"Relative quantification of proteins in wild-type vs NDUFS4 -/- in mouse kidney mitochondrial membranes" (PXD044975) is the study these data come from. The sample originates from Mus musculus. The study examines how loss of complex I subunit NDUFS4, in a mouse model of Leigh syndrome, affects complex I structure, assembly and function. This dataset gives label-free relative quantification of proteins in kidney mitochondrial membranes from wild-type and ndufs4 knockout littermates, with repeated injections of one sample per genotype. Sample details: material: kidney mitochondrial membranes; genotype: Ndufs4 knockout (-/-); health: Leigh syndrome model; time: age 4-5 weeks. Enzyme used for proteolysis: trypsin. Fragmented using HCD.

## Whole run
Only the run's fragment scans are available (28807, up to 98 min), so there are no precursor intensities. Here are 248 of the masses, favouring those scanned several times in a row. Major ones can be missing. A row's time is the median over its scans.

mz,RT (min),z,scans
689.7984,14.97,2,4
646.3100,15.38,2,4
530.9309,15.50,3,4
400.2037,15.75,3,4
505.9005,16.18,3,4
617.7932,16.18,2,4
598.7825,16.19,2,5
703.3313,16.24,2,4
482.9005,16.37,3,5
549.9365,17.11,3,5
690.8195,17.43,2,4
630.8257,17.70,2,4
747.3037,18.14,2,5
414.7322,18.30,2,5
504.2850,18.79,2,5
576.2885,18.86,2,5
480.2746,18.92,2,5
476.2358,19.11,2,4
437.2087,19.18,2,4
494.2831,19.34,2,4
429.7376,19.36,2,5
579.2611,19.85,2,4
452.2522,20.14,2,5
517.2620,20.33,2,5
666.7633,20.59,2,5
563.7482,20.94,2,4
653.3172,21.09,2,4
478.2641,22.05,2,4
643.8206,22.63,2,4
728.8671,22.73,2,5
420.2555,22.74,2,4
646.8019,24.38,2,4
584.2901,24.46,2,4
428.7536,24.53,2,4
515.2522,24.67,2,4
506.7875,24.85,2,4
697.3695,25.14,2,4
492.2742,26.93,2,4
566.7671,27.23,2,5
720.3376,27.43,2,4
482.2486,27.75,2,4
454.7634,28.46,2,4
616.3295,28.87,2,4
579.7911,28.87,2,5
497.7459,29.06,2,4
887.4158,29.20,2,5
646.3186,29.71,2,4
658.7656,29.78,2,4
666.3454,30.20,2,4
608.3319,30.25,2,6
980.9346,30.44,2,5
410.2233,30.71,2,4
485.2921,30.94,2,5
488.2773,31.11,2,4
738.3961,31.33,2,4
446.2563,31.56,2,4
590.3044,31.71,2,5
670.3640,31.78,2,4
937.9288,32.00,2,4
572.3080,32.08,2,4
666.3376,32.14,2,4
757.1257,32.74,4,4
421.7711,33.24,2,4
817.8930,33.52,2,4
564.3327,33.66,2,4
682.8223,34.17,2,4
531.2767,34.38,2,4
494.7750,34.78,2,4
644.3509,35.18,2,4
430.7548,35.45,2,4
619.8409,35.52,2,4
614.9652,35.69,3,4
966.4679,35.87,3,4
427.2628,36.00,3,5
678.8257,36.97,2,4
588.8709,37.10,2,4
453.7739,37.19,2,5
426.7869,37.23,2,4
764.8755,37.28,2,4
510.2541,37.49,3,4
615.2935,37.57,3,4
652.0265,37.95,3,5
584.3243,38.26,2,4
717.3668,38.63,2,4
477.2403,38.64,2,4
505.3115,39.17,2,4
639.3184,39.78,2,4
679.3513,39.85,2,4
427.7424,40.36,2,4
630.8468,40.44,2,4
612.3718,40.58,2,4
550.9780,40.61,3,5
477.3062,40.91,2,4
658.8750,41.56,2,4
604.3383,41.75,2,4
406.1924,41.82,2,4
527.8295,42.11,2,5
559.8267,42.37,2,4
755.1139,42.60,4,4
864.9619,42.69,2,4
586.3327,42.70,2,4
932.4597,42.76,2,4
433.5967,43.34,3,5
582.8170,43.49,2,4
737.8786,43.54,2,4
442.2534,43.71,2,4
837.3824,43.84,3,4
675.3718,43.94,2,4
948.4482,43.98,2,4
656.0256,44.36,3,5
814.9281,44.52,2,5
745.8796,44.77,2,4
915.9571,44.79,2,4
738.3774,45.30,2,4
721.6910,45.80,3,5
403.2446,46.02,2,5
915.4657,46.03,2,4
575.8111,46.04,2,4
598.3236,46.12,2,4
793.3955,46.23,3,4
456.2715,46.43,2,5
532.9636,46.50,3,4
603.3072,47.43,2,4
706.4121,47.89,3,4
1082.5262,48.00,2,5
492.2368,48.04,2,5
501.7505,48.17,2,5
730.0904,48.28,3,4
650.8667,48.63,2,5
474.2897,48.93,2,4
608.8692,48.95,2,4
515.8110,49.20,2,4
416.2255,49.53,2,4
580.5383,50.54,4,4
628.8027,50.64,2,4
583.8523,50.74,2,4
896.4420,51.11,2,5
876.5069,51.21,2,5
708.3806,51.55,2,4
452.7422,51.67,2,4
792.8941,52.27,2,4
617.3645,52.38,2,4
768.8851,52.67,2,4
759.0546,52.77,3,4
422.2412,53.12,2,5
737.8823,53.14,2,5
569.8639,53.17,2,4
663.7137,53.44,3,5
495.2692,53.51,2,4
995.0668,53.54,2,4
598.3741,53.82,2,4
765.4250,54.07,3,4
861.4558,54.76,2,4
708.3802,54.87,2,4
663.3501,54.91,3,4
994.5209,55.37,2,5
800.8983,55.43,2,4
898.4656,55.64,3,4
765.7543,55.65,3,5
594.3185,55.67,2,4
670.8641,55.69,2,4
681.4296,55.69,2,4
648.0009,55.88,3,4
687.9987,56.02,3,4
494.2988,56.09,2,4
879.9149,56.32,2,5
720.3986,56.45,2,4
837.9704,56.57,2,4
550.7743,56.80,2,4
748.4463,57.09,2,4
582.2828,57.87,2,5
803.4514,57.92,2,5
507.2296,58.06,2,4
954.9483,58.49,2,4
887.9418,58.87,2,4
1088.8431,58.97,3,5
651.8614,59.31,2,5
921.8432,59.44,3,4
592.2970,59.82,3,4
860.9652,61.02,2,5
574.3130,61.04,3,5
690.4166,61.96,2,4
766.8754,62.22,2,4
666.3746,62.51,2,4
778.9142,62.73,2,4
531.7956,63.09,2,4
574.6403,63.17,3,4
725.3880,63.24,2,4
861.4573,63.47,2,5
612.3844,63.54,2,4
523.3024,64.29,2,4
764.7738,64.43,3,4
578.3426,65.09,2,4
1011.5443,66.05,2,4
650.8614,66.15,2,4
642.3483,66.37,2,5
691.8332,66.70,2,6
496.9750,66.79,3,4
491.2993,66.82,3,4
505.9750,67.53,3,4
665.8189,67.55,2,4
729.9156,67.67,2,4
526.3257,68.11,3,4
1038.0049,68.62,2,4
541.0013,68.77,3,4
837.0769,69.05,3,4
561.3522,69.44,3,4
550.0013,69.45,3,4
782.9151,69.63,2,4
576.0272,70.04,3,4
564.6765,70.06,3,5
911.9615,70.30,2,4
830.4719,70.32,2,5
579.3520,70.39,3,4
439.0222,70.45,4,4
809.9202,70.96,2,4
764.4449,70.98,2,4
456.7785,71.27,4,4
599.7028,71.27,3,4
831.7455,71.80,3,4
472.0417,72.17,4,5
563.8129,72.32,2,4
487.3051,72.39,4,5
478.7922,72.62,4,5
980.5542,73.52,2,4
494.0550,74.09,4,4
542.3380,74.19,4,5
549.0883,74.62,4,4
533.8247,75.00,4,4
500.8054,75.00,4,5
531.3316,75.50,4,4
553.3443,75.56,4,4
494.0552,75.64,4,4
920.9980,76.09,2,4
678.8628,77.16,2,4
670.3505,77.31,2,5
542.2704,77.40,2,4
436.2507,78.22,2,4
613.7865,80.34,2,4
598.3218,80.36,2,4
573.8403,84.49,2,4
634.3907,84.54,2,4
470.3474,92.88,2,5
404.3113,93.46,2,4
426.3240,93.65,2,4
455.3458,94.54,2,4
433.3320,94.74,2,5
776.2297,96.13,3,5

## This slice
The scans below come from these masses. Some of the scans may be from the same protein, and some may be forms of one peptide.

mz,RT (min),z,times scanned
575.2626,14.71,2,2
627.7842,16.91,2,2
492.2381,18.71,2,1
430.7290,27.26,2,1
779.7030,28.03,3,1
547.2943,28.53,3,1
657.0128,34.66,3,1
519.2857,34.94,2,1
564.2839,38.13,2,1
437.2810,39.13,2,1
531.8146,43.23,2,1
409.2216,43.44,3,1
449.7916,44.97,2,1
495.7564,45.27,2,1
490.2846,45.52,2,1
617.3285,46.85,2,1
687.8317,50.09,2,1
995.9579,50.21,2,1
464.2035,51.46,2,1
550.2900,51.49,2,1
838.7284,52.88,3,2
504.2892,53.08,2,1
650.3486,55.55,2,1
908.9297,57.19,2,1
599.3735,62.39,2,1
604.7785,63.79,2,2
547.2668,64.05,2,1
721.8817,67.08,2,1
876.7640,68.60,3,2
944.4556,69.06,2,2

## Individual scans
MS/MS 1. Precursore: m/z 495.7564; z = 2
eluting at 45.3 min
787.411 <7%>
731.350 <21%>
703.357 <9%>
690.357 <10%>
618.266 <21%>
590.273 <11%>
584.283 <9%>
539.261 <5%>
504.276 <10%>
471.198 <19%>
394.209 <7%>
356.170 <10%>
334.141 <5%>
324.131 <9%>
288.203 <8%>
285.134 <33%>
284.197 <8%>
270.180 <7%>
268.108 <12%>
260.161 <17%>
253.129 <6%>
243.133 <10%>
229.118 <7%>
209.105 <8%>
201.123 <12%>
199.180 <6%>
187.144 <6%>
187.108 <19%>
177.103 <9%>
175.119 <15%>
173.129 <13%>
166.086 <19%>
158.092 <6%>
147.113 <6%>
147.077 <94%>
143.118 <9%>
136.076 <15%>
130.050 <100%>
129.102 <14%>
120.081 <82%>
Labelled peaks:
  147.077 y1 +Q
  260.161 y2 +L
  285.134 b2 +FH
  356.170 b3 +A
  471.198 b4 +D
  618.266 b5 +F
  731.350 b6 +L
  130.050 y1-NH3
  243.133 y2-NH3
  590.273 a5
  703.357 a6
  209.105 internal HA
  324.131 internal HAD
  334.141 internal ADF
  120.081 Imm-F
Putative peptide: FHADFLLQ, probability 0.99

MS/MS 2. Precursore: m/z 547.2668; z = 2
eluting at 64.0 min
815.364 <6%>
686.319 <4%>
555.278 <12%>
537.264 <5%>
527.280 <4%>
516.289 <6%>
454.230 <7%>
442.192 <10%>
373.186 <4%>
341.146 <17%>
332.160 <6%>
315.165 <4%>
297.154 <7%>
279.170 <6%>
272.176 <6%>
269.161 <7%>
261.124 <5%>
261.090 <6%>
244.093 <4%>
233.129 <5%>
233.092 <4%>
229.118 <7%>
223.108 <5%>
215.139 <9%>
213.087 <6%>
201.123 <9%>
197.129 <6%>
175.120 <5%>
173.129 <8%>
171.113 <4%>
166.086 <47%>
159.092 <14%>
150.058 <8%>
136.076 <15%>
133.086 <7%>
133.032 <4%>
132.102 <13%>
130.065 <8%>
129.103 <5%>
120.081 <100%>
Labelled peaks:
  166.086 y1 +F
  279.170 y2 +L
  442.192 b4
  555.278 b5 +I
  686.319 b6 +M
  815.364 b7 +E
  537.264 b5-H2O
  171.113 a2
  527.280 a5
  213.087 internal PD
  244.093 internal DQ
  261.090 internal ME
  341.146 internal PDQ
  454.230 internal PDQI
  120.081 Imm-F
Putative peptide: TPDQIMELF, probability 0.98

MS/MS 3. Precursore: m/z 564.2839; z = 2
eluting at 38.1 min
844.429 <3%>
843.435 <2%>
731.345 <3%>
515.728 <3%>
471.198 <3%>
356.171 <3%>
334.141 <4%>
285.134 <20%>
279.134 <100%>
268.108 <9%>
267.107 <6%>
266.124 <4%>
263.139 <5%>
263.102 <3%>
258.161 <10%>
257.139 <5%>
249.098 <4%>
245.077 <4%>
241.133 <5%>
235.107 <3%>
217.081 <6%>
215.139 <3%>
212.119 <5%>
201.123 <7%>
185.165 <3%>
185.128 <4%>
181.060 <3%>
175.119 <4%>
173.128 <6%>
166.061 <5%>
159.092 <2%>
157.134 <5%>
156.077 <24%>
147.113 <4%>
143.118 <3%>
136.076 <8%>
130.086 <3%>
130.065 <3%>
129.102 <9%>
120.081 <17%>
Compared with scan 1, the neutral mass is about 137.06 Da heavier. Shared peaks include that scan's b2, b3, b4 and b6.
Labelled peaks:
  156.077 y1 +H
  843.435 y7
  285.134 b2 +FH
  356.171 b3 +A
  471.198 b4 +D
  731.345 b6 +FL
  844.429 b7 +L
  266.124 y2-H2O
  267.107 y2-NH3
  257.139 a2
  334.141 internal ADF
  120.081 Imm-F
Putative peptide: FHADFLLQH, probability 0.99

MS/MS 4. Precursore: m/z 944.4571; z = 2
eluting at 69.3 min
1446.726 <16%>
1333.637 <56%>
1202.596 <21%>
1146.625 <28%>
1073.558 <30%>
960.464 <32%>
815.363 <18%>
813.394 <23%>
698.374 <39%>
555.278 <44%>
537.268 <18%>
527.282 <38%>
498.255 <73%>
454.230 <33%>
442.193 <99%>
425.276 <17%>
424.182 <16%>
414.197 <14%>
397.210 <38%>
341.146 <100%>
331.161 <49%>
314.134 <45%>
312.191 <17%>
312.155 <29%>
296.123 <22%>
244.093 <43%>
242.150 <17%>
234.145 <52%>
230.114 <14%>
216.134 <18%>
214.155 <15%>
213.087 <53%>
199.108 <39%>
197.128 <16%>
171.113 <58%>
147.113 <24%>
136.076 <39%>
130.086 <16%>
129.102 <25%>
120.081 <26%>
Compared with scan 2, this peptide measures about 794.38 Da heavier. The peaks in common include that scan's b4, b5 and b7. Moved by the same mass: that scan's y1 to 960.464 (y8 here), y2 to 1073.558 (y9 here).
Labelled peaks:
  147.113 y1 +K
  234.145 y2 +S
  397.210 y3 +Y
  498.255 y4 +T
  698.374 y6 +SI
  813.394 y7 +D
  960.464 y8 +F
  1073.558 y9 +L
  1202.596 y10 +E
  1333.637 y11 +M
  1446.726 y12 +I
  199.108 b2 +TP
  314.134 b3 +D
  442.193 b4 +Q
  555.278 b5 +I
  815.363 b7 +ME
  129.102 y1-H2O
  130.086 y1-NH3
  216.134 y2-H2O
  296.123 b3-H2O
  424.182 b4-H2O
  537.268 b5-H2O
  171.113 a2
  414.197 a4
  527.282 a5
  213.087 internal PD
  214.155 internal QI-CO
  242.150 internal QI
  244.093 internal DQ
  341.146 internal PDQ
  454.230 internal PDQI
  120.081 Imm-F
  136.076 Imm-Y
Putative peptide: TPDQIMELFDSITYSK, probability 0.99

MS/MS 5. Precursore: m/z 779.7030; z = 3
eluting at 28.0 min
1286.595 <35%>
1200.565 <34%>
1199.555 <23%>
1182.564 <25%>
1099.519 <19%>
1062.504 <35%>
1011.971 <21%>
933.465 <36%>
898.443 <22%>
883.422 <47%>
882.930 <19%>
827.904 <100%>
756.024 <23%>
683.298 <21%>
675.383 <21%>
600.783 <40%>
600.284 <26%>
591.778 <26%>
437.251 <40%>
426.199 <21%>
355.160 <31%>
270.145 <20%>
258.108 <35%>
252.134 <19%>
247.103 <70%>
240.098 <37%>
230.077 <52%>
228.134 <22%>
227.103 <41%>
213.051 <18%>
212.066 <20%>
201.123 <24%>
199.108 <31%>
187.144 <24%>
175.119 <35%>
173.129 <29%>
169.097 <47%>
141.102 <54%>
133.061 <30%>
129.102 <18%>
Labelled peaks:
  175.119 y1 +R
  675.383 y6
  933.465 y8 +EE
  1062.504 y9 +E
  1199.555 y10 +H
  600.284 y10²⁺
  1286.595 y11 +S
  827.904 y15²⁺
  756.024 y20³⁺
  169.097 b2 +AP
  426.199 b4 +EQ
  683.298 b6 +EQ
  591.778 y10-NH3²⁺
  882.930 y16-H2O²⁺
  883.422 y16-NH3²⁺
  1011.971 y18-NH3²⁺
  141.102 a2
  270.145 a3
  173.129 internal TV-CO
  199.108 internal PE-CO
  201.123 internal TV
  227.103 internal PE
  240.098 internal EQ-H2O
  258.108 internal EQ
  355.160 internal PEQ
Putative peptide: APEQEQPATVSHEEEQASTIR, probability 0.90

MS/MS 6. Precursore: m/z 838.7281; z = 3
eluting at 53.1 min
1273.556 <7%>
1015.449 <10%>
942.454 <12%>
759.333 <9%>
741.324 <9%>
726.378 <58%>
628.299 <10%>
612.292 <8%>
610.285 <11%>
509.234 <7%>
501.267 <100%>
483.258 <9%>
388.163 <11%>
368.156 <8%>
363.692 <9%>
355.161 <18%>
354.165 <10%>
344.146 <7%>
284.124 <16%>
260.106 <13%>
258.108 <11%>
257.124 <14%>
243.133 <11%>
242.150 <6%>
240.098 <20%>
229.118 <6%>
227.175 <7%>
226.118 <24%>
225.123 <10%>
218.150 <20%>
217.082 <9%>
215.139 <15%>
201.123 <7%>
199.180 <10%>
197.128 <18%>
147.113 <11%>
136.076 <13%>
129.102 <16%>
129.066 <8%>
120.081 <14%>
Labelled peaks:
  147.113 y1 +K
  218.150 y2 +A
  501.267 y5 +PGE
  726.378 y7 +PQ
  363.692 y7²⁺
  942.454 y9 +SE
  1273.556 y12 +DDT
  243.133 b2 +EL
  628.299 b5 +EQQ
  759.333 b6 +M
  1015.449 b8 +QQ
  129.102 y1-H2O
  201.123 y2-NH3
  483.258 y5-H2O
  612.292 y6-NH3
  225.123 b2-H2O
  354.165 b3-H2O
  610.285 b5-H2O
  741.324 b6-H2O
  215.139 a2
  199.180 internal IL-CO
  217.082 internal DT
  226.118 internal PQ
  227.175 internal IL
  229.118 internal LD
  240.098 internal EQ-H2O
  242.150 internal QI
  257.124 internal QQ
  258.108 internal EQ
  260.106 internal QM
  284.124 internal PGE
  344.146 internal LDD
  355.161 internal EPQ
  388.163 internal QQM
  509.234 internal PQPGE
Putative peptide: ELEQQMQQILDDTSEPQPGEAK, probability 0.90

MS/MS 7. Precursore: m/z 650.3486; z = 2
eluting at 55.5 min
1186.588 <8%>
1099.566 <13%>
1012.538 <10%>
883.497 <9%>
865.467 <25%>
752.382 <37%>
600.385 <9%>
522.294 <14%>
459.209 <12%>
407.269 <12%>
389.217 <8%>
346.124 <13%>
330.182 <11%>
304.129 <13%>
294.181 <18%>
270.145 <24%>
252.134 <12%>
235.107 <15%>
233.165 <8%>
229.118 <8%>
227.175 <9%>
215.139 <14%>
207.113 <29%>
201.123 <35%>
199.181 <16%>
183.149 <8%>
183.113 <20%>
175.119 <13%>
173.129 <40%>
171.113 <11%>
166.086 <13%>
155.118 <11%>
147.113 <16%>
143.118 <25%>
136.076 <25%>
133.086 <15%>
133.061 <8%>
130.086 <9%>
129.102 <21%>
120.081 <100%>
Labelled peaks:
  147.113 y1 +K
  294.181 y2 +F
  407.269 y3 +L
  522.294 y4 +D
  752.382 y6 +TE
  865.467 y7 +L
  1012.538 y8 +F
  1099.566 y9 +S
  1186.588 y10 +S
  201.123 b2 +LS
  129.102 y1-H2O
  130.086 y1-NH3
  183.113 b2-H2O
  270.145 b3-H2O
  173.129 a2
  207.113 internal SF-CO
  215.139 internal LT
  229.118 internal DL
  235.107 internal SF
  346.124 internal TED
  459.209 internal LTED
  120.081 Imm-F
Putative peptide: LSSFLTEDLFK, probability 0.90

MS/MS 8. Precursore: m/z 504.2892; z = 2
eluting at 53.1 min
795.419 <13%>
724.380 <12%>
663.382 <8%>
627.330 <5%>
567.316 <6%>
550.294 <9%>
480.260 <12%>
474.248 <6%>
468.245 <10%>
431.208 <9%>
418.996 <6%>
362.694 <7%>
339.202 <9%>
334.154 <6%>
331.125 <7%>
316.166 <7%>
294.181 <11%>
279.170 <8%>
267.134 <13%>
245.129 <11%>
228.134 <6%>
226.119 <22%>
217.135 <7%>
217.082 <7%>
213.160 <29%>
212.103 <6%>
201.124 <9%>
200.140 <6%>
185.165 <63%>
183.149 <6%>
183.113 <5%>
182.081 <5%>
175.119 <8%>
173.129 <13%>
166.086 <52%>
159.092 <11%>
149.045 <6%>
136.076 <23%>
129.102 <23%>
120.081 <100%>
Labelled peaks:
  294.181 y2 +FK
  480.260 y3 +W
  627.330 y4 +F
  724.380 y5 +P
  362.694 y5²⁺
  795.419 y6 +A
  213.160 b2 +IV
  129.102 y1-H2O
  185.165 a2
  217.135 internal PF-CO
  245.129 internal PF
  316.166 internal APF
  334.154 internal FW
  431.208 internal PFW
  120.081 Imm-F
  159.092 Imm-W
Putative peptide: IVAPFWFK, probability 0.99

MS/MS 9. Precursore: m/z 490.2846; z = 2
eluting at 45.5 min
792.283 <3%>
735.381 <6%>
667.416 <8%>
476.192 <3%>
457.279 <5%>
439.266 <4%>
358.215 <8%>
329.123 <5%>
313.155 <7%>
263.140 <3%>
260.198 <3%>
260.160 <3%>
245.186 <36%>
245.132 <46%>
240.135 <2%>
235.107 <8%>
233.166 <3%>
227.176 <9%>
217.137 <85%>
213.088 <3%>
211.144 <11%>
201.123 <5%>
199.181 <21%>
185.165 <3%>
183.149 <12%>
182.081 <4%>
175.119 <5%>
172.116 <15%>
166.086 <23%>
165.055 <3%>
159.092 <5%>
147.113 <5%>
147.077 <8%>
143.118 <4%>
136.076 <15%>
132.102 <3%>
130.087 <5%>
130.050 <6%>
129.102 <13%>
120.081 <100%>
Labelled peaks:
  166.086 y1 +F
  313.155 y2 +F
  457.279 b4
  667.416 b6 +PL
  240.135 b2-NH3
  439.266 b4-H2O
  358.215 internal PLF
  120.081 Imm-F
Putative peptide: KQVTPLFF, probability 0.60

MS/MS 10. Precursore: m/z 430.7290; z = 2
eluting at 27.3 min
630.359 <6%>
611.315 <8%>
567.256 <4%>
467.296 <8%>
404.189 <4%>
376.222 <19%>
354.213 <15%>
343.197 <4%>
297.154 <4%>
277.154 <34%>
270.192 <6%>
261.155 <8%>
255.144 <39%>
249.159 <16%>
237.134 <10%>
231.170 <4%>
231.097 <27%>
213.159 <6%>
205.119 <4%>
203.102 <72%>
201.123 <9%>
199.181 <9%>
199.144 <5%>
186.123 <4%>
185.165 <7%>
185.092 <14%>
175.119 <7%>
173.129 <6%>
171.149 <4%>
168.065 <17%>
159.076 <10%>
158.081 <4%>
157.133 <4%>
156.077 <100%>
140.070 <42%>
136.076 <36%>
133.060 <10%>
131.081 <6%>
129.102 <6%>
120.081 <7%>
Labelled peaks:
  156.077 y1 +H
  255.144 y2 +V
  354.213 y3 +V
  467.296 y4 +L
  630.359 y5 +Y
  231.097 b2 +TE
  237.134 y2-H2O
  203.102 a2
  171.149 internal VV-CO
  185.165 internal LV-CO
  199.144 internal VV
  213.159 internal LV
  249.159 internal YL-CO
  277.154 internal YL
  376.222 internal YLV
  136.076 Imm-Y
Putative peptide: TEYLVVH, probability 0.98

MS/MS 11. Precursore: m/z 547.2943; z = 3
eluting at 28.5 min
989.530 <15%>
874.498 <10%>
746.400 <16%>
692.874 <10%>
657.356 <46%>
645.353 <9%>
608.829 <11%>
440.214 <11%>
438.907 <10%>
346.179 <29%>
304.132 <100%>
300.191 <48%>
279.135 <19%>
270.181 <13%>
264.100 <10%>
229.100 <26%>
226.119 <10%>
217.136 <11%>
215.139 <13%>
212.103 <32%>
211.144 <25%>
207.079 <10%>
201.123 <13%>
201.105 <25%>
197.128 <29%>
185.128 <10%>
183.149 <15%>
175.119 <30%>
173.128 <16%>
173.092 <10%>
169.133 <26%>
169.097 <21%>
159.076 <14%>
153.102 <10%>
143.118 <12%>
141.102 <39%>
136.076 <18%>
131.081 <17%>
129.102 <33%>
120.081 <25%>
Labelled peaks:
  175.119 y1 +R
  645.353 y5
  746.400 y6 +T
  874.498 y7 +K
  989.530 y8 +D
  608.829 y10²⁺ +NI
  657.356 y11²⁺ +P
  692.874 y12²⁺ +A
  159.076 b2 +GT
  131.081 a2
  440.214 internal PNID
Putative peptide: GTPAPNIDKTELVER, probability 0.99

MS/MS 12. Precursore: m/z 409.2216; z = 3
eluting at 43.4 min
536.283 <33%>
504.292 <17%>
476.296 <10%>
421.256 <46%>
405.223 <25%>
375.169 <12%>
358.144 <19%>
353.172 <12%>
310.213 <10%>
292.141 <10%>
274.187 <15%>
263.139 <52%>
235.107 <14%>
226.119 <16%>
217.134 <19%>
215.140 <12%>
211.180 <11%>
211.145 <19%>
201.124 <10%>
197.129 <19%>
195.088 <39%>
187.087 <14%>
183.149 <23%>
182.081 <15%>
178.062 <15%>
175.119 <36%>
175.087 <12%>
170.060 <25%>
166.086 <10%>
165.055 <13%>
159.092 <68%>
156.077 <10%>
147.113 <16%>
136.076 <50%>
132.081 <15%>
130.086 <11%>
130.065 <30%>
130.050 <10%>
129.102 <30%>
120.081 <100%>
Labelled peaks:
  175.119 y1 +R
  274.187 y2 +V
  421.256 y3 +F
  536.283 y4 +D
  195.088 b2 +GH
  292.141 b3 +P
  405.223 b4 +L
  504.292 b5 +V
  353.172 y5-NH3²⁺
  476.296 a5
  183.149 internal PL-CO
  211.145 internal PL
  310.213 internal PLV
  120.081 Imm-F
  159.092 Imm-W
Putative peptide: GHPLVWDFVR, probability 0.99

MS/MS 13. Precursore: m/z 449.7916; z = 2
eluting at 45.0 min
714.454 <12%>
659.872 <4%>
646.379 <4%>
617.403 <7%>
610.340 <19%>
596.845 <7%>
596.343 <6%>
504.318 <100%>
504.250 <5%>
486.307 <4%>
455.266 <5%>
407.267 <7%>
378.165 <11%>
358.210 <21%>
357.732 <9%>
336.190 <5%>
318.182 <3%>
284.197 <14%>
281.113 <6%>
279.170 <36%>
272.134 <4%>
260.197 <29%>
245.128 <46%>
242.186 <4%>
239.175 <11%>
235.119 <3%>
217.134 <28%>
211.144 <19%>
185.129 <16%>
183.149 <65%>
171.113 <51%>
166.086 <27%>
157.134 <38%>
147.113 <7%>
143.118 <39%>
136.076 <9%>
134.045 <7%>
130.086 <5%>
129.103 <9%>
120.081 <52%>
Labelled peaks:
  147.113 y1 +K
  260.197 y2 +L
  407.267 y3 +F
  504.318 y4 +P
  617.403 y5 +I
  714.454 y6 +P
  357.732 y6²⁺
  185.129 b2 +IA
  129.103 y1-H2O
  130.086 y1-NH3
  242.186 y2-H2O
  486.307 y4-H2O
  157.134 a2
  358.210 internal IPF
  455.266 internal PIPF
  120.081 Imm-F
Putative peptide: IAPIPFLK, probability 0.99

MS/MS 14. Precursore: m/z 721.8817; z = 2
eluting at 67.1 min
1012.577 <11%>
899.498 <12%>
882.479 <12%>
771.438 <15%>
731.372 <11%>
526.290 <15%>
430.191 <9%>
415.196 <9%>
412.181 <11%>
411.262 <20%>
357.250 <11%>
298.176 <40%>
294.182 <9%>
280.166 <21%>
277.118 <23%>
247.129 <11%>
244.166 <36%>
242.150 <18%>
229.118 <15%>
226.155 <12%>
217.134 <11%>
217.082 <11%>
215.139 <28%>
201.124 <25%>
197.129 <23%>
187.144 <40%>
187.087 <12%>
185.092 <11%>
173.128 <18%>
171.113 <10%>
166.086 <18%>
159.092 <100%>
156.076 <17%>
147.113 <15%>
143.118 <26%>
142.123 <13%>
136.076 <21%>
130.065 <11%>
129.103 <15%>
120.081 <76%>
Labelled peaks: nothing assigned
Putative peptide: unknown

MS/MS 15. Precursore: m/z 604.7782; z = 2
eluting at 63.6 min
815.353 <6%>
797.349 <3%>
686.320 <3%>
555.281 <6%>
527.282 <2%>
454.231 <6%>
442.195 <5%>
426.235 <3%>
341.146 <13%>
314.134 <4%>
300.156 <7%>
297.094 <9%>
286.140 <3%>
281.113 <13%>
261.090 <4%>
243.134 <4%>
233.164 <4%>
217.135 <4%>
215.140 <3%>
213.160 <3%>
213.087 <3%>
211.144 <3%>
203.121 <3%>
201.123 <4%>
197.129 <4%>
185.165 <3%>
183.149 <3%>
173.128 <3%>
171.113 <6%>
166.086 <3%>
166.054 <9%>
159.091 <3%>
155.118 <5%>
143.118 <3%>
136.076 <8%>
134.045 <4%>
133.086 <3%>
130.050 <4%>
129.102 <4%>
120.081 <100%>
Compared with scan 2, the neutral mass is about 115.02 Da heavier. Recurring here: that scan's b4, b5, b6 and b7. Shifted by that mass: that scan's y1 to 281.113 (y2 here).
Labelled peaks:
  134.045 y1 +D
  281.113 y2 +F
  314.134 b3 +TPD
  442.195 b4 +Q
  555.281 b5 +I
  686.320 b6 +M
  815.353 b7 +E
  797.349 b7-H2O
  171.113 a2
  286.140 a3
  527.282 a5
  213.087 internal PD
  215.140 internal EL-CO
  243.134 internal EL
  261.090 internal ME
  341.146 internal PDQ
  454.231 internal PDQI
  120.081 Imm-F
Putative peptide: TPDQIMELFD, probability 0.99

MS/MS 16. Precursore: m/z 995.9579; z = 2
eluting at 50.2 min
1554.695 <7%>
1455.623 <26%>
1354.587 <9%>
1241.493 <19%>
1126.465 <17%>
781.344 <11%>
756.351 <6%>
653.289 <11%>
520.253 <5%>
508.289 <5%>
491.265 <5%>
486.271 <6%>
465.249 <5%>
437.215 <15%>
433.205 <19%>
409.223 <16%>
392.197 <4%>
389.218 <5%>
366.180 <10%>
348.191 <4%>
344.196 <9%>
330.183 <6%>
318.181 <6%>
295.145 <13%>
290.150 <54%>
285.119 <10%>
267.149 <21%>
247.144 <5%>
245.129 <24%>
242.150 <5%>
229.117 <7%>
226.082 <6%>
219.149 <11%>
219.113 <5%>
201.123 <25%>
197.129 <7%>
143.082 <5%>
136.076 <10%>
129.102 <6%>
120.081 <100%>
Labelled peaks:
  433.205 y3 +REE
  653.289 y5 +GY
  781.344 y6 +Q
  1126.465 y9 +ESE
  1241.493 y10 +D
  1354.587 y11 +L
  1455.623 y12 +T
  1554.695 y13 +V
  143.082 b2 +AA
  290.150 b3 +F
  437.215 b4 +F
  409.223 a4
  201.123 internal VT
  219.113 internal AF
  219.149 internal FV-CO
  229.117 internal LD
  247.144 internal FV
  267.149 internal FF-CO
  295.145 internal FF
  330.183 internal FVT-H2O
  348.191 internal FVT
  366.180 internal AFF
  465.249 internal AFFV
  120.081 Imm-F
  136.076 Imm-Y
Putative peptide: AAFFVTLDESEQGYREE, probability 0.99

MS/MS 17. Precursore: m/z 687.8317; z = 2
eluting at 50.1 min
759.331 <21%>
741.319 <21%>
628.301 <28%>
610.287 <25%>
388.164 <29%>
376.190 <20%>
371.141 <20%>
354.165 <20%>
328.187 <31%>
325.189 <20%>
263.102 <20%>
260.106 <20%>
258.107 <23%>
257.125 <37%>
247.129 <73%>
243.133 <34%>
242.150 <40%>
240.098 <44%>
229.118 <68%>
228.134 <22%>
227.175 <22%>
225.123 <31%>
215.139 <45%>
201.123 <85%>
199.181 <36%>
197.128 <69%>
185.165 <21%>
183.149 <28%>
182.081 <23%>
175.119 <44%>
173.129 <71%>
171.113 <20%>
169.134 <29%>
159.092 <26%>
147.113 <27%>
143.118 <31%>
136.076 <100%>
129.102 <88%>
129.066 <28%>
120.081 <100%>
Against scan 6, this peptide measures about 1139.51 Da lighter. Recurring here: scan 6's b2, b5 and b6.
Labelled peaks:
  247.129 y2 +LD
  243.133 b2 +EL
  628.301 b5 +EQQ
  759.331 b6 +M
  229.118 y2-H2O
  225.123 b2-H2O
  354.165 b3-H2O
  610.287 b5-H2O
  741.319 b6-H2O
  215.139 a2
  388.164 internal QQM
Putative peptide: ELEQQMQQILD, probability 0.80

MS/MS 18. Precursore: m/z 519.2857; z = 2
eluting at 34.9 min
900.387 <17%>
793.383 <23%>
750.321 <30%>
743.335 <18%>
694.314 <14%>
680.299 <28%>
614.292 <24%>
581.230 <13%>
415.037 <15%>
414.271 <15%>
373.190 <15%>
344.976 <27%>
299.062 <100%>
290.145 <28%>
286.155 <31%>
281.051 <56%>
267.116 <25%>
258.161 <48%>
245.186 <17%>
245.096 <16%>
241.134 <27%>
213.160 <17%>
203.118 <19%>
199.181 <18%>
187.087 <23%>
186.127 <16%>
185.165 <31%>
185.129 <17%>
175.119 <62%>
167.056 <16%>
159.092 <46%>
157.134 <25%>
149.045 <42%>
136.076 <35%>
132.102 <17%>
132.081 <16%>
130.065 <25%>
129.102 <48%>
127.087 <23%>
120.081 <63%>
Labelled peaks:
  132.102 y1 +L
  245.186 y2 +L
  680.299 b7
  793.383 b8 +I
  129.102 a2
Putative peptide: VGEGEHAILL, probability 0.50

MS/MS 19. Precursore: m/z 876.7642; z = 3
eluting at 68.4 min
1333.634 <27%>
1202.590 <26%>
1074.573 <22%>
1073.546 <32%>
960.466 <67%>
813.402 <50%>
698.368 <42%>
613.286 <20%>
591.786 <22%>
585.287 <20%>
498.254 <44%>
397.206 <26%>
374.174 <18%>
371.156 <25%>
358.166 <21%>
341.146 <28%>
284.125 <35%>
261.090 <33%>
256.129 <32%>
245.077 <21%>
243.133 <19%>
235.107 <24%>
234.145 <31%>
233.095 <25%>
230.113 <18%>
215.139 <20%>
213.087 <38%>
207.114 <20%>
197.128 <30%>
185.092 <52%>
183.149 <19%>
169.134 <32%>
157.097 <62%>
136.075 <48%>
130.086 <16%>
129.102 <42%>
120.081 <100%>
Compared with scan 4, this peptide measures about 740.37 Da heavier. The peaks in common include scan 4's y3, y4, y6, y7, y8, y9, y10 and y11.
Labelled peaks:
  234.145 y2 +SK
  397.206 y3 +Y
  498.254 y4 +T
  698.368 y6 +SI
  813.402 y7 +D
  960.466 y8 +F
  1073.546 y9 +L
  1202.590 y10 +E
  1333.634 y11 +M
  185.092 b2 +SP
  256.129 b3 +A
  371.156 b4 +D
  613.286 b6 +EI
  591.786 b11²⁺
  129.102 y1-H2O
  130.086 y1-NH3
  157.097 a2
  585.287 a6
  197.128 internal IT-H2O
  213.087 internal PD
  215.139 internal IT
  233.095 internal ME-CO
  243.133 internal EI
  245.077 internal DE
  261.090 internal ME
  284.125 internal PAD
  341.146 internal PDQ
  374.174 internal IME
  120.081 Imm-F
  136.075 Imm-Y
Putative peptide: SPADEIKTPDQIMELFDSITYSK, probability 0.99

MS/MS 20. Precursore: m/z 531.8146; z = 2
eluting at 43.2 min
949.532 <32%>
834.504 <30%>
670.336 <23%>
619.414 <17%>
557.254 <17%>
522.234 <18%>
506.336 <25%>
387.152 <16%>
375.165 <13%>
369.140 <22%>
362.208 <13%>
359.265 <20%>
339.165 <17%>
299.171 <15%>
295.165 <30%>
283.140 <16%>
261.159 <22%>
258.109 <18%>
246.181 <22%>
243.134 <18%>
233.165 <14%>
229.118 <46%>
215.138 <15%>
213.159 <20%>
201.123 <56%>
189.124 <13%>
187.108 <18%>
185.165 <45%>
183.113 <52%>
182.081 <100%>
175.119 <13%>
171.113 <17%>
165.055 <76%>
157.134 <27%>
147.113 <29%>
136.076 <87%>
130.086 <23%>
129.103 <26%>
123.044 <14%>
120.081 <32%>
Labelled peaks:
  147.113 y1 +K
  246.181 y2 +V
  359.265 y3 +L
  506.336 y4 +F
  619.414 y5 +L
  834.504 y7 +NT
  949.532 y8 +D
  229.118 b2 +LD
  129.103 y1-H2O
  130.086 y1-NH3
  201.123 a2
  362.208 internal TLF
  120.081 Imm-F
Putative peptide: LDNTLFLVK, probability 0.99

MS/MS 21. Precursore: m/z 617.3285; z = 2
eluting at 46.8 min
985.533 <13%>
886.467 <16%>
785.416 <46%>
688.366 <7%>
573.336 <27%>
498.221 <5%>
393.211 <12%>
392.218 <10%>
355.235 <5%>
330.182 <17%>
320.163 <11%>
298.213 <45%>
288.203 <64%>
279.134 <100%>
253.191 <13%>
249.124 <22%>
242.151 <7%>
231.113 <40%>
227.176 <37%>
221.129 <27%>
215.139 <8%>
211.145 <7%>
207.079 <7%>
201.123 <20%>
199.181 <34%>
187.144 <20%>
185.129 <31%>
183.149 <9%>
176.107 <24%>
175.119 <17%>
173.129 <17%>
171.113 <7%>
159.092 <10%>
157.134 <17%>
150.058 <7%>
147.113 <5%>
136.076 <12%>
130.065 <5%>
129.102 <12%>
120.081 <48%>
Labelled peaks:
  175.119 y1 +R
  288.203 y2 +L
  573.336 y5 +GID
  688.366 y6 +D
  785.416 y7 +P
  393.211 y7²⁺
  886.467 y8 +T
  985.533 y9 +V
  249.124 b2 +FT
  231.113 b2-H2O
  330.182 b3-H2O
  221.129 a2
  171.113 internal GI
  173.129 internal TV-CO
  201.123 internal TV
  498.221 internal PDGID
  120.081 Imm-F
Putative peptide: FTVTPDGIDLR, probability 0.99

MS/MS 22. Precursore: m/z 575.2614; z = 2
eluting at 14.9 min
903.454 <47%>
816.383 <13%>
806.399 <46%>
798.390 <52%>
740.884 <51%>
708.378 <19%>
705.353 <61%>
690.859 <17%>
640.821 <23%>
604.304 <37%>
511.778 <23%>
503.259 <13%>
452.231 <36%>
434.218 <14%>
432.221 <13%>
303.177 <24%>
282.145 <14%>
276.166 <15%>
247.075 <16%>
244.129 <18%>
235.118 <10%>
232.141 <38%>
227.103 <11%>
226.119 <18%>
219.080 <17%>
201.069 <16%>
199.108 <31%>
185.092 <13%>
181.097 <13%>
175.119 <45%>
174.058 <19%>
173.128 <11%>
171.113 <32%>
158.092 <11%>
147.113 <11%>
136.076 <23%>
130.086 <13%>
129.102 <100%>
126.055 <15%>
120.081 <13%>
Labelled peaks:
  175.119 y1 +R
  303.177 y2 +Q
  432.221 y3 +E
  503.259 y4 +A
  604.304 y5 +T
  705.353 y6 +T
  806.399 y7 +T
  903.454 y8 +P
  452.231 y8²⁺
  247.075 b2 +MD
  158.092 y1-NH3
  219.080 a2
Putative peptide: MDPTTTAEQR, probability 0.99

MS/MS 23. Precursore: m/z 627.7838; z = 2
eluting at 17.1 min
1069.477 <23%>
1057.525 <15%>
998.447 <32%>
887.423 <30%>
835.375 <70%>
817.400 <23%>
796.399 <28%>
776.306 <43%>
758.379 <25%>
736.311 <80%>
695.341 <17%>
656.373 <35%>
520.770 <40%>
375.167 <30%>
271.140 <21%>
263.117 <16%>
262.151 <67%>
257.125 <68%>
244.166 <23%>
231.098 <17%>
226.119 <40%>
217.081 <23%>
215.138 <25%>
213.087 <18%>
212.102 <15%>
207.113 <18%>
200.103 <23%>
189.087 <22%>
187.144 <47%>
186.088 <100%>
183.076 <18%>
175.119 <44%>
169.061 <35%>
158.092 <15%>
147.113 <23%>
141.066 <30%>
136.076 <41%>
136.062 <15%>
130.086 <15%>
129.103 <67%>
Labelled peaks:
  175.119 y1 +R
  262.151 y2 +S
  736.311 y6
  835.375 y7 +V
  998.447 y8 +Y
  1069.477 y9 +A
  186.088 b2 +AN
  257.125 b3 +A
  169.061 b2-NH3
  158.092 a2
  213.087 internal TE-H2O
  231.098 internal TE
  136.076 Imm-Y
Putative peptide: ANAYVTEEDSR, probability 0.99

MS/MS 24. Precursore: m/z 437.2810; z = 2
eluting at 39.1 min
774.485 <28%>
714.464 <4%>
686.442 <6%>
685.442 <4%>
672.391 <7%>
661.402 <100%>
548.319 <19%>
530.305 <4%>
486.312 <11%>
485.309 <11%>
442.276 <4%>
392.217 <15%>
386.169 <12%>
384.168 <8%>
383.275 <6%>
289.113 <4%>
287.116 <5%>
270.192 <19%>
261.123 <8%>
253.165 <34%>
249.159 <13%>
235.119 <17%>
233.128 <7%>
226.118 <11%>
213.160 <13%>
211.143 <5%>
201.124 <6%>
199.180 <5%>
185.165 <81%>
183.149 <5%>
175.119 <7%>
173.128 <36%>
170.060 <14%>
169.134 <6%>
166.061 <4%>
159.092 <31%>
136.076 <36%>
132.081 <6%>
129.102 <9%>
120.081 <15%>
Labelled peaks:
  392.217 y3 +PYL
  548.319 y4 +R
  661.402 y5 +L
  774.485 y6 +I
  213.160 b2 +VI
  530.305 y4-H2O
  185.165 a2
  233.128 internal PY-CO
  261.123 internal PY
  270.192 internal LR
  383.275 internal ILR
  136.076 Imm-Y
Putative peptide: VILRPYL, probability 0.95

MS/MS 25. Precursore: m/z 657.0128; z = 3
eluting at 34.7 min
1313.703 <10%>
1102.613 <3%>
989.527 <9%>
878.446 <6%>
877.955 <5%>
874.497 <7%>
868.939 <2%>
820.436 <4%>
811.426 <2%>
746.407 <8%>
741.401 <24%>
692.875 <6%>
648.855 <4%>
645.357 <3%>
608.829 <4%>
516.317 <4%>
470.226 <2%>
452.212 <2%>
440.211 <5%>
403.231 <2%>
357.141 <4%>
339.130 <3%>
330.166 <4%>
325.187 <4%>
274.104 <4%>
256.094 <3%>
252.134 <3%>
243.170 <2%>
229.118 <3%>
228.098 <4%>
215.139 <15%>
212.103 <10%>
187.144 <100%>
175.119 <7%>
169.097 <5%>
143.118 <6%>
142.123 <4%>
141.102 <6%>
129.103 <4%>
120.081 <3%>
Against scan 11, this peptide measures about 329.16 Da heavier. The peaks in common include that scan's y1, y5, y6, y7, y8, y10²⁺ and y12²⁺.
Labelled peaks:
  175.119 y1 +R
  403.231 y3 +VE
  516.317 y4 +L
  645.357 y5 +E
  746.407 y6 +T
  874.497 y7 +K
  989.527 y8 +D
  1102.613 y9 +I
  608.829 y10²⁺ +N
  1313.703 y11 +P
  692.875 y12²⁺ +A
  741.401 y13²⁺ +P
  820.436 y15²⁺ +GT
  877.955 y16²⁺ +D
  215.139 b2 +TL
  330.166 b3 +D
  811.426 y15-H2O²⁺
  868.939 y16-H2O²⁺
  470.226 b5-H2O
  187.144 a2
  141.102 internal PA-CO
  169.097 internal PA
  212.103 internal PN
  229.118 internal LD
  256.094 internal DGT-H2O
  274.104 internal DGT
  325.187 internal PNI
  440.211 internal PNID
Putative peptide: TLDGTPAPNIDKTELVER, probability 0.99

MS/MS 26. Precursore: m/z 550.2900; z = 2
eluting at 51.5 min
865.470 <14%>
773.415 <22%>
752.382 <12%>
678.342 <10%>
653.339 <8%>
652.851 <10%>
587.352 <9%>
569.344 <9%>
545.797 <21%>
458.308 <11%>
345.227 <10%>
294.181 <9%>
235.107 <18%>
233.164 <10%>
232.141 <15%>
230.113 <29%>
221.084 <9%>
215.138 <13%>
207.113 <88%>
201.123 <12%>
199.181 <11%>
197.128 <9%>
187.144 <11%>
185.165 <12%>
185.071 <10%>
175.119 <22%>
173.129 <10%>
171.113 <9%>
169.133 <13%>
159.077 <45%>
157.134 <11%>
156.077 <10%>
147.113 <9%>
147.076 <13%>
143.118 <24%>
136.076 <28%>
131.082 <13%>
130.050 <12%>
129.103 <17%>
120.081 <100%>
Relative to scan 7, the neutral mass is about 200.12 Da lighter. Recurring here: that scan's y1, y2, y6 and y7.
Labelled peaks:
  147.113 y1 +K
  294.181 y2 +F
  752.382 y6
  865.470 y7 +L
  235.107 b2 +SF
  129.103 y1-H2O
  207.113 a2
  120.081 Imm-F
Putative peptide: SFLTEDLFK, probability 0.55

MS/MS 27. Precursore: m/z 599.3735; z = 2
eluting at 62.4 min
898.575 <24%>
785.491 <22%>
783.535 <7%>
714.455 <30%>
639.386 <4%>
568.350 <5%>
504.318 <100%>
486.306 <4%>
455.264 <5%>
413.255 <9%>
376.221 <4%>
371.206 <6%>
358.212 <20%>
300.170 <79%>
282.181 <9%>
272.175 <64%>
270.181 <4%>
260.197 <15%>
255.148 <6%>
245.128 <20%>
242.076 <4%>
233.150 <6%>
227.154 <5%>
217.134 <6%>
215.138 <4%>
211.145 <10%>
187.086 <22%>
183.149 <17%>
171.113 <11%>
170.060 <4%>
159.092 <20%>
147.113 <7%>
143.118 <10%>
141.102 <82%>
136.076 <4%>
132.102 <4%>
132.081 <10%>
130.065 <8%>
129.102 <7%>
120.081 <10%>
Relative to scan 13, this peptide measures about 299.16 Da heavier. Recurring here: scan 13's y1, y2, y4 and y6.
Labelled peaks:
  147.113 y1 +K
  260.197 y2 +L
  504.318 y4 +PF
  714.455 y6 +PI
  785.491 y7 +A
  898.575 y8 +I
  300.170 b2 +IW
  413.255 b3 +I
  129.102 y1-H2O
  486.306 y4-H2O
  272.175 a2
  183.149 internal PI-CO
  211.145 internal PI
  217.134 internal PF-CO
  245.128 internal PF
  282.181 internal IAP
  358.212 internal IPF
  371.206 internal WIA
  455.264 internal PIPF
  568.350 internal PIPFL
  120.081 Imm-F
  159.092 Imm-W
Putative peptide: IWIAPIPFLK, probability 0.99

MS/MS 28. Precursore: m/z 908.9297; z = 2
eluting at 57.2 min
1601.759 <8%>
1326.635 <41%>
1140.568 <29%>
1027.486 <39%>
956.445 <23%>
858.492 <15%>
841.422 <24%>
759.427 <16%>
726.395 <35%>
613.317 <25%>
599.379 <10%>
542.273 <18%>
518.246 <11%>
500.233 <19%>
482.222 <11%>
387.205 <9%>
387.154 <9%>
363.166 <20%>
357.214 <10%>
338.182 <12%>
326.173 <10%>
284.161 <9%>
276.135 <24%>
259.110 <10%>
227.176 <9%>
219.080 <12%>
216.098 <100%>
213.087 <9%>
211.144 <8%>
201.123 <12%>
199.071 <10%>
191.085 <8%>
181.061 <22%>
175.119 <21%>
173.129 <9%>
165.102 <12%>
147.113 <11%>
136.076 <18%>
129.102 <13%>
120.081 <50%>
Labelled peaks:
  175.119 y1 +R
  338.182 y2 +Y
  542.273 y4 +GF
  613.317 y5 +A
  726.395 y6 +L
  841.422 y7 +D
  956.445 y8 +D
  1027.486 y9 +A
  1140.568 y10 +L
  1326.635 y12 +GE
  1601.759 y14 +FQ
  216.098 b2 +SQ
  363.166 b3 +F
  199.071 b2-NH3
  276.135 internal QF
  120.081 Imm-F
  136.076 Imm-Y
Putative peptide: SQFQGELADDLAGFYR, probability 0.99

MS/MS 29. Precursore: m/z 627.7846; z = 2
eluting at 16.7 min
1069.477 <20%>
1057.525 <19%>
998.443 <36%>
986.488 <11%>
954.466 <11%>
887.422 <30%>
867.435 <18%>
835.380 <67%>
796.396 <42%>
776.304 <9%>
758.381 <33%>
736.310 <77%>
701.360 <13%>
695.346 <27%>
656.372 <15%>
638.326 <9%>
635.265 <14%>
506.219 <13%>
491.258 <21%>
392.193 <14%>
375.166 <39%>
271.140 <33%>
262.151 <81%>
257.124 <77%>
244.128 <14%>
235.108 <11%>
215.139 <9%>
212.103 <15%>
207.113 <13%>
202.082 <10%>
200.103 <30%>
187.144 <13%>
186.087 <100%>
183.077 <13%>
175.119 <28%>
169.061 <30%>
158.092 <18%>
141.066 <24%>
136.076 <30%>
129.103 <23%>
The same precursor as scan 23 and at about the same time. Shared peaks include scan 23's b2, b3, y1, y2, y6, y7, y8 and y9.
Labelled peaks:
  175.119 y1 +R
  262.151 y2 +S
  506.219 y4 +ED
  635.265 y5 +E
  736.310 y6 +T
  835.380 y7 +V
  998.443 y8 +Y
  1069.477 y9 +A
  186.087 b2 +AN
  257.124 b3 +A
  169.061 b2-NH3
  158.092 a2
  207.113 internal AY-CO
  235.108 internal AY
  136.076 Imm-Y
Putative peptide: ANAYVTEEDSR, probability 0.99

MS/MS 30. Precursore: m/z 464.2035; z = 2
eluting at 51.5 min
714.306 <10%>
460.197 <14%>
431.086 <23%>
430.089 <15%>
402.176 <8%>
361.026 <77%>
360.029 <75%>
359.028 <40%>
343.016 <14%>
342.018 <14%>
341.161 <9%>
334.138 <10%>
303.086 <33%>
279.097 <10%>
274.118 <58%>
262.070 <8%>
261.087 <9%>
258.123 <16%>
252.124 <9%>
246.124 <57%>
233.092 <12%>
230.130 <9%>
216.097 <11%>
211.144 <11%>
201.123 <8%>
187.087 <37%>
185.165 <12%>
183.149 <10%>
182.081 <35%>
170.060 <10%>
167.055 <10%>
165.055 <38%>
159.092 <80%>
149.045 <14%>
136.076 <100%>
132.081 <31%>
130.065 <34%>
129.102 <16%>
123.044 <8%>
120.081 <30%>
Labelled peaks: nothing assigned
Putative peptide: no reliable match

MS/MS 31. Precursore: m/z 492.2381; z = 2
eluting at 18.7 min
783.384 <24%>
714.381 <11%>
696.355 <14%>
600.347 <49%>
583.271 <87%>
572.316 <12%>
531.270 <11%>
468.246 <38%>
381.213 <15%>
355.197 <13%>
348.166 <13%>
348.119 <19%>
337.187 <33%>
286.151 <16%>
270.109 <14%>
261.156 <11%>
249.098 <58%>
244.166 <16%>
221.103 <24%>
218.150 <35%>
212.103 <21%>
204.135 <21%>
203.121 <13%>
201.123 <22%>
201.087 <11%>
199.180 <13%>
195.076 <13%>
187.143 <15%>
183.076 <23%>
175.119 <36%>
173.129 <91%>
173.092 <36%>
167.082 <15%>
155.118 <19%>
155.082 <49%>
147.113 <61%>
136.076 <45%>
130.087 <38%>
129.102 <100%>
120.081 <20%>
Labelled peaks:
  147.113 y1 +K
  218.150 y2 +A
  381.213 y3 +Y
  468.246 y4 +S
  583.271 y5 +D
  696.355 y6 +I
  783.384 y7 +S
  201.087 b2 +EA
  129.102 y1-H2O
  130.087 y1-NH3
  201.123 y2-NH3
  183.076 b2-H2O
  270.109 b3-H2O
  173.092 a2
  136.076 Imm-Y
Putative peptide: EASIDSYAK, probability 0.99

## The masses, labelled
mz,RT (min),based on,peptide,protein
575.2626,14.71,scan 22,MDPTTTAEQR,Cpt1a
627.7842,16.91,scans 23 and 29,ANAYVTEEDSR,Bphl
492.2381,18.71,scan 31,EASIDSYAK,Cpt1a
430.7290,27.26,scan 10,TEYLVVH,Anpep
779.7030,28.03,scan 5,APEQEQPATVSHEEEQASTIR,Epb41l3
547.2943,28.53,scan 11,GTPAPNIDKTELVER,Anpep
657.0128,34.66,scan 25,TLDGTPAPNIDKTELVER,Anpep
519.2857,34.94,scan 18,VGEGEHAILL (uncertain),"Bphl, if the peptide is right"
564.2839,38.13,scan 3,FHADFLLQH,Bphl
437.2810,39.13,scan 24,VILRPYL,Anpep
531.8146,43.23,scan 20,LDNTLFLVK,Anpep
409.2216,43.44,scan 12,GHPLVWDFVR,Anpep
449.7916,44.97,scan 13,IAPIPFLK,Anpep
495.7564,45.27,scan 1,FHADFLLQ,Bphl
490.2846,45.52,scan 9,KQVTPLFF (uncertain),"Anpep, if the peptide is right"
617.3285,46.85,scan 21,FTVTPDGIDLR,Cpt1a
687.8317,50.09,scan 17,ELEQQMQQILD (uncertain),"Cpt1a, if the peptide is right"
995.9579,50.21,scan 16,AAFFVTLDESEQGYREE,Cpt1a
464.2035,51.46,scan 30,unknown,-
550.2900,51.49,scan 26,SFLTEDLFK (uncertain),"Anpep, if the peptide is right"
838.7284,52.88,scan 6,ELEQQMQQILDDTSEPQPGEAK,Cpt1a
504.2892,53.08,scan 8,IVAPFWFK,Eci1
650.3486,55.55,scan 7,LSSFLTEDLFK,Anpep
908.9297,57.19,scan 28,SQFQGELADDLAGFYR,Anpep
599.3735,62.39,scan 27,IWIAPIPFLK,Anpep
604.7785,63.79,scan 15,TPDQIMELFD,Anpep
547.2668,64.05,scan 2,TPDQIMELF,Anpep
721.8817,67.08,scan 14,unknown,-
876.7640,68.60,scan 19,SPADEIKTPDQIMELFDSITYSK,Anpep
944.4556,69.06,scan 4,TPDQIMELFDSITYSK,Anpep

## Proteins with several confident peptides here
- Scans 1, 3, 23 and 29: 3 peptides of Serine hydrolase BPHL (Bphl, Q8R164). These scans cover residues 164-174 and 250-258 of its 291 residues. Scan 18 may belong here too.
- Scans 2, 4, 7, 10, 11, 12, 13, 15, 19, 20, 24, 25, 27 and 28: 14 peptides of Aminopeptidase N (Anpep, P97449). These scans cover residues 87-93, 141-165, 180-195, 456-478, 486-496, 583-592, 679-687 and 871-880 of its 966 residues. Scans 9 and 26 may belong here too.
- Scans 6, 16, 21, 22 and 31: 5 peptides of Carnitine O-palmitoyltransferase 1, liver isoform (Cpt1a, P97742). These scans cover residues 12-22, 358-379, 414-430, 433-441 and 620-629 of its 773 residues. Scan 17 may belong here too.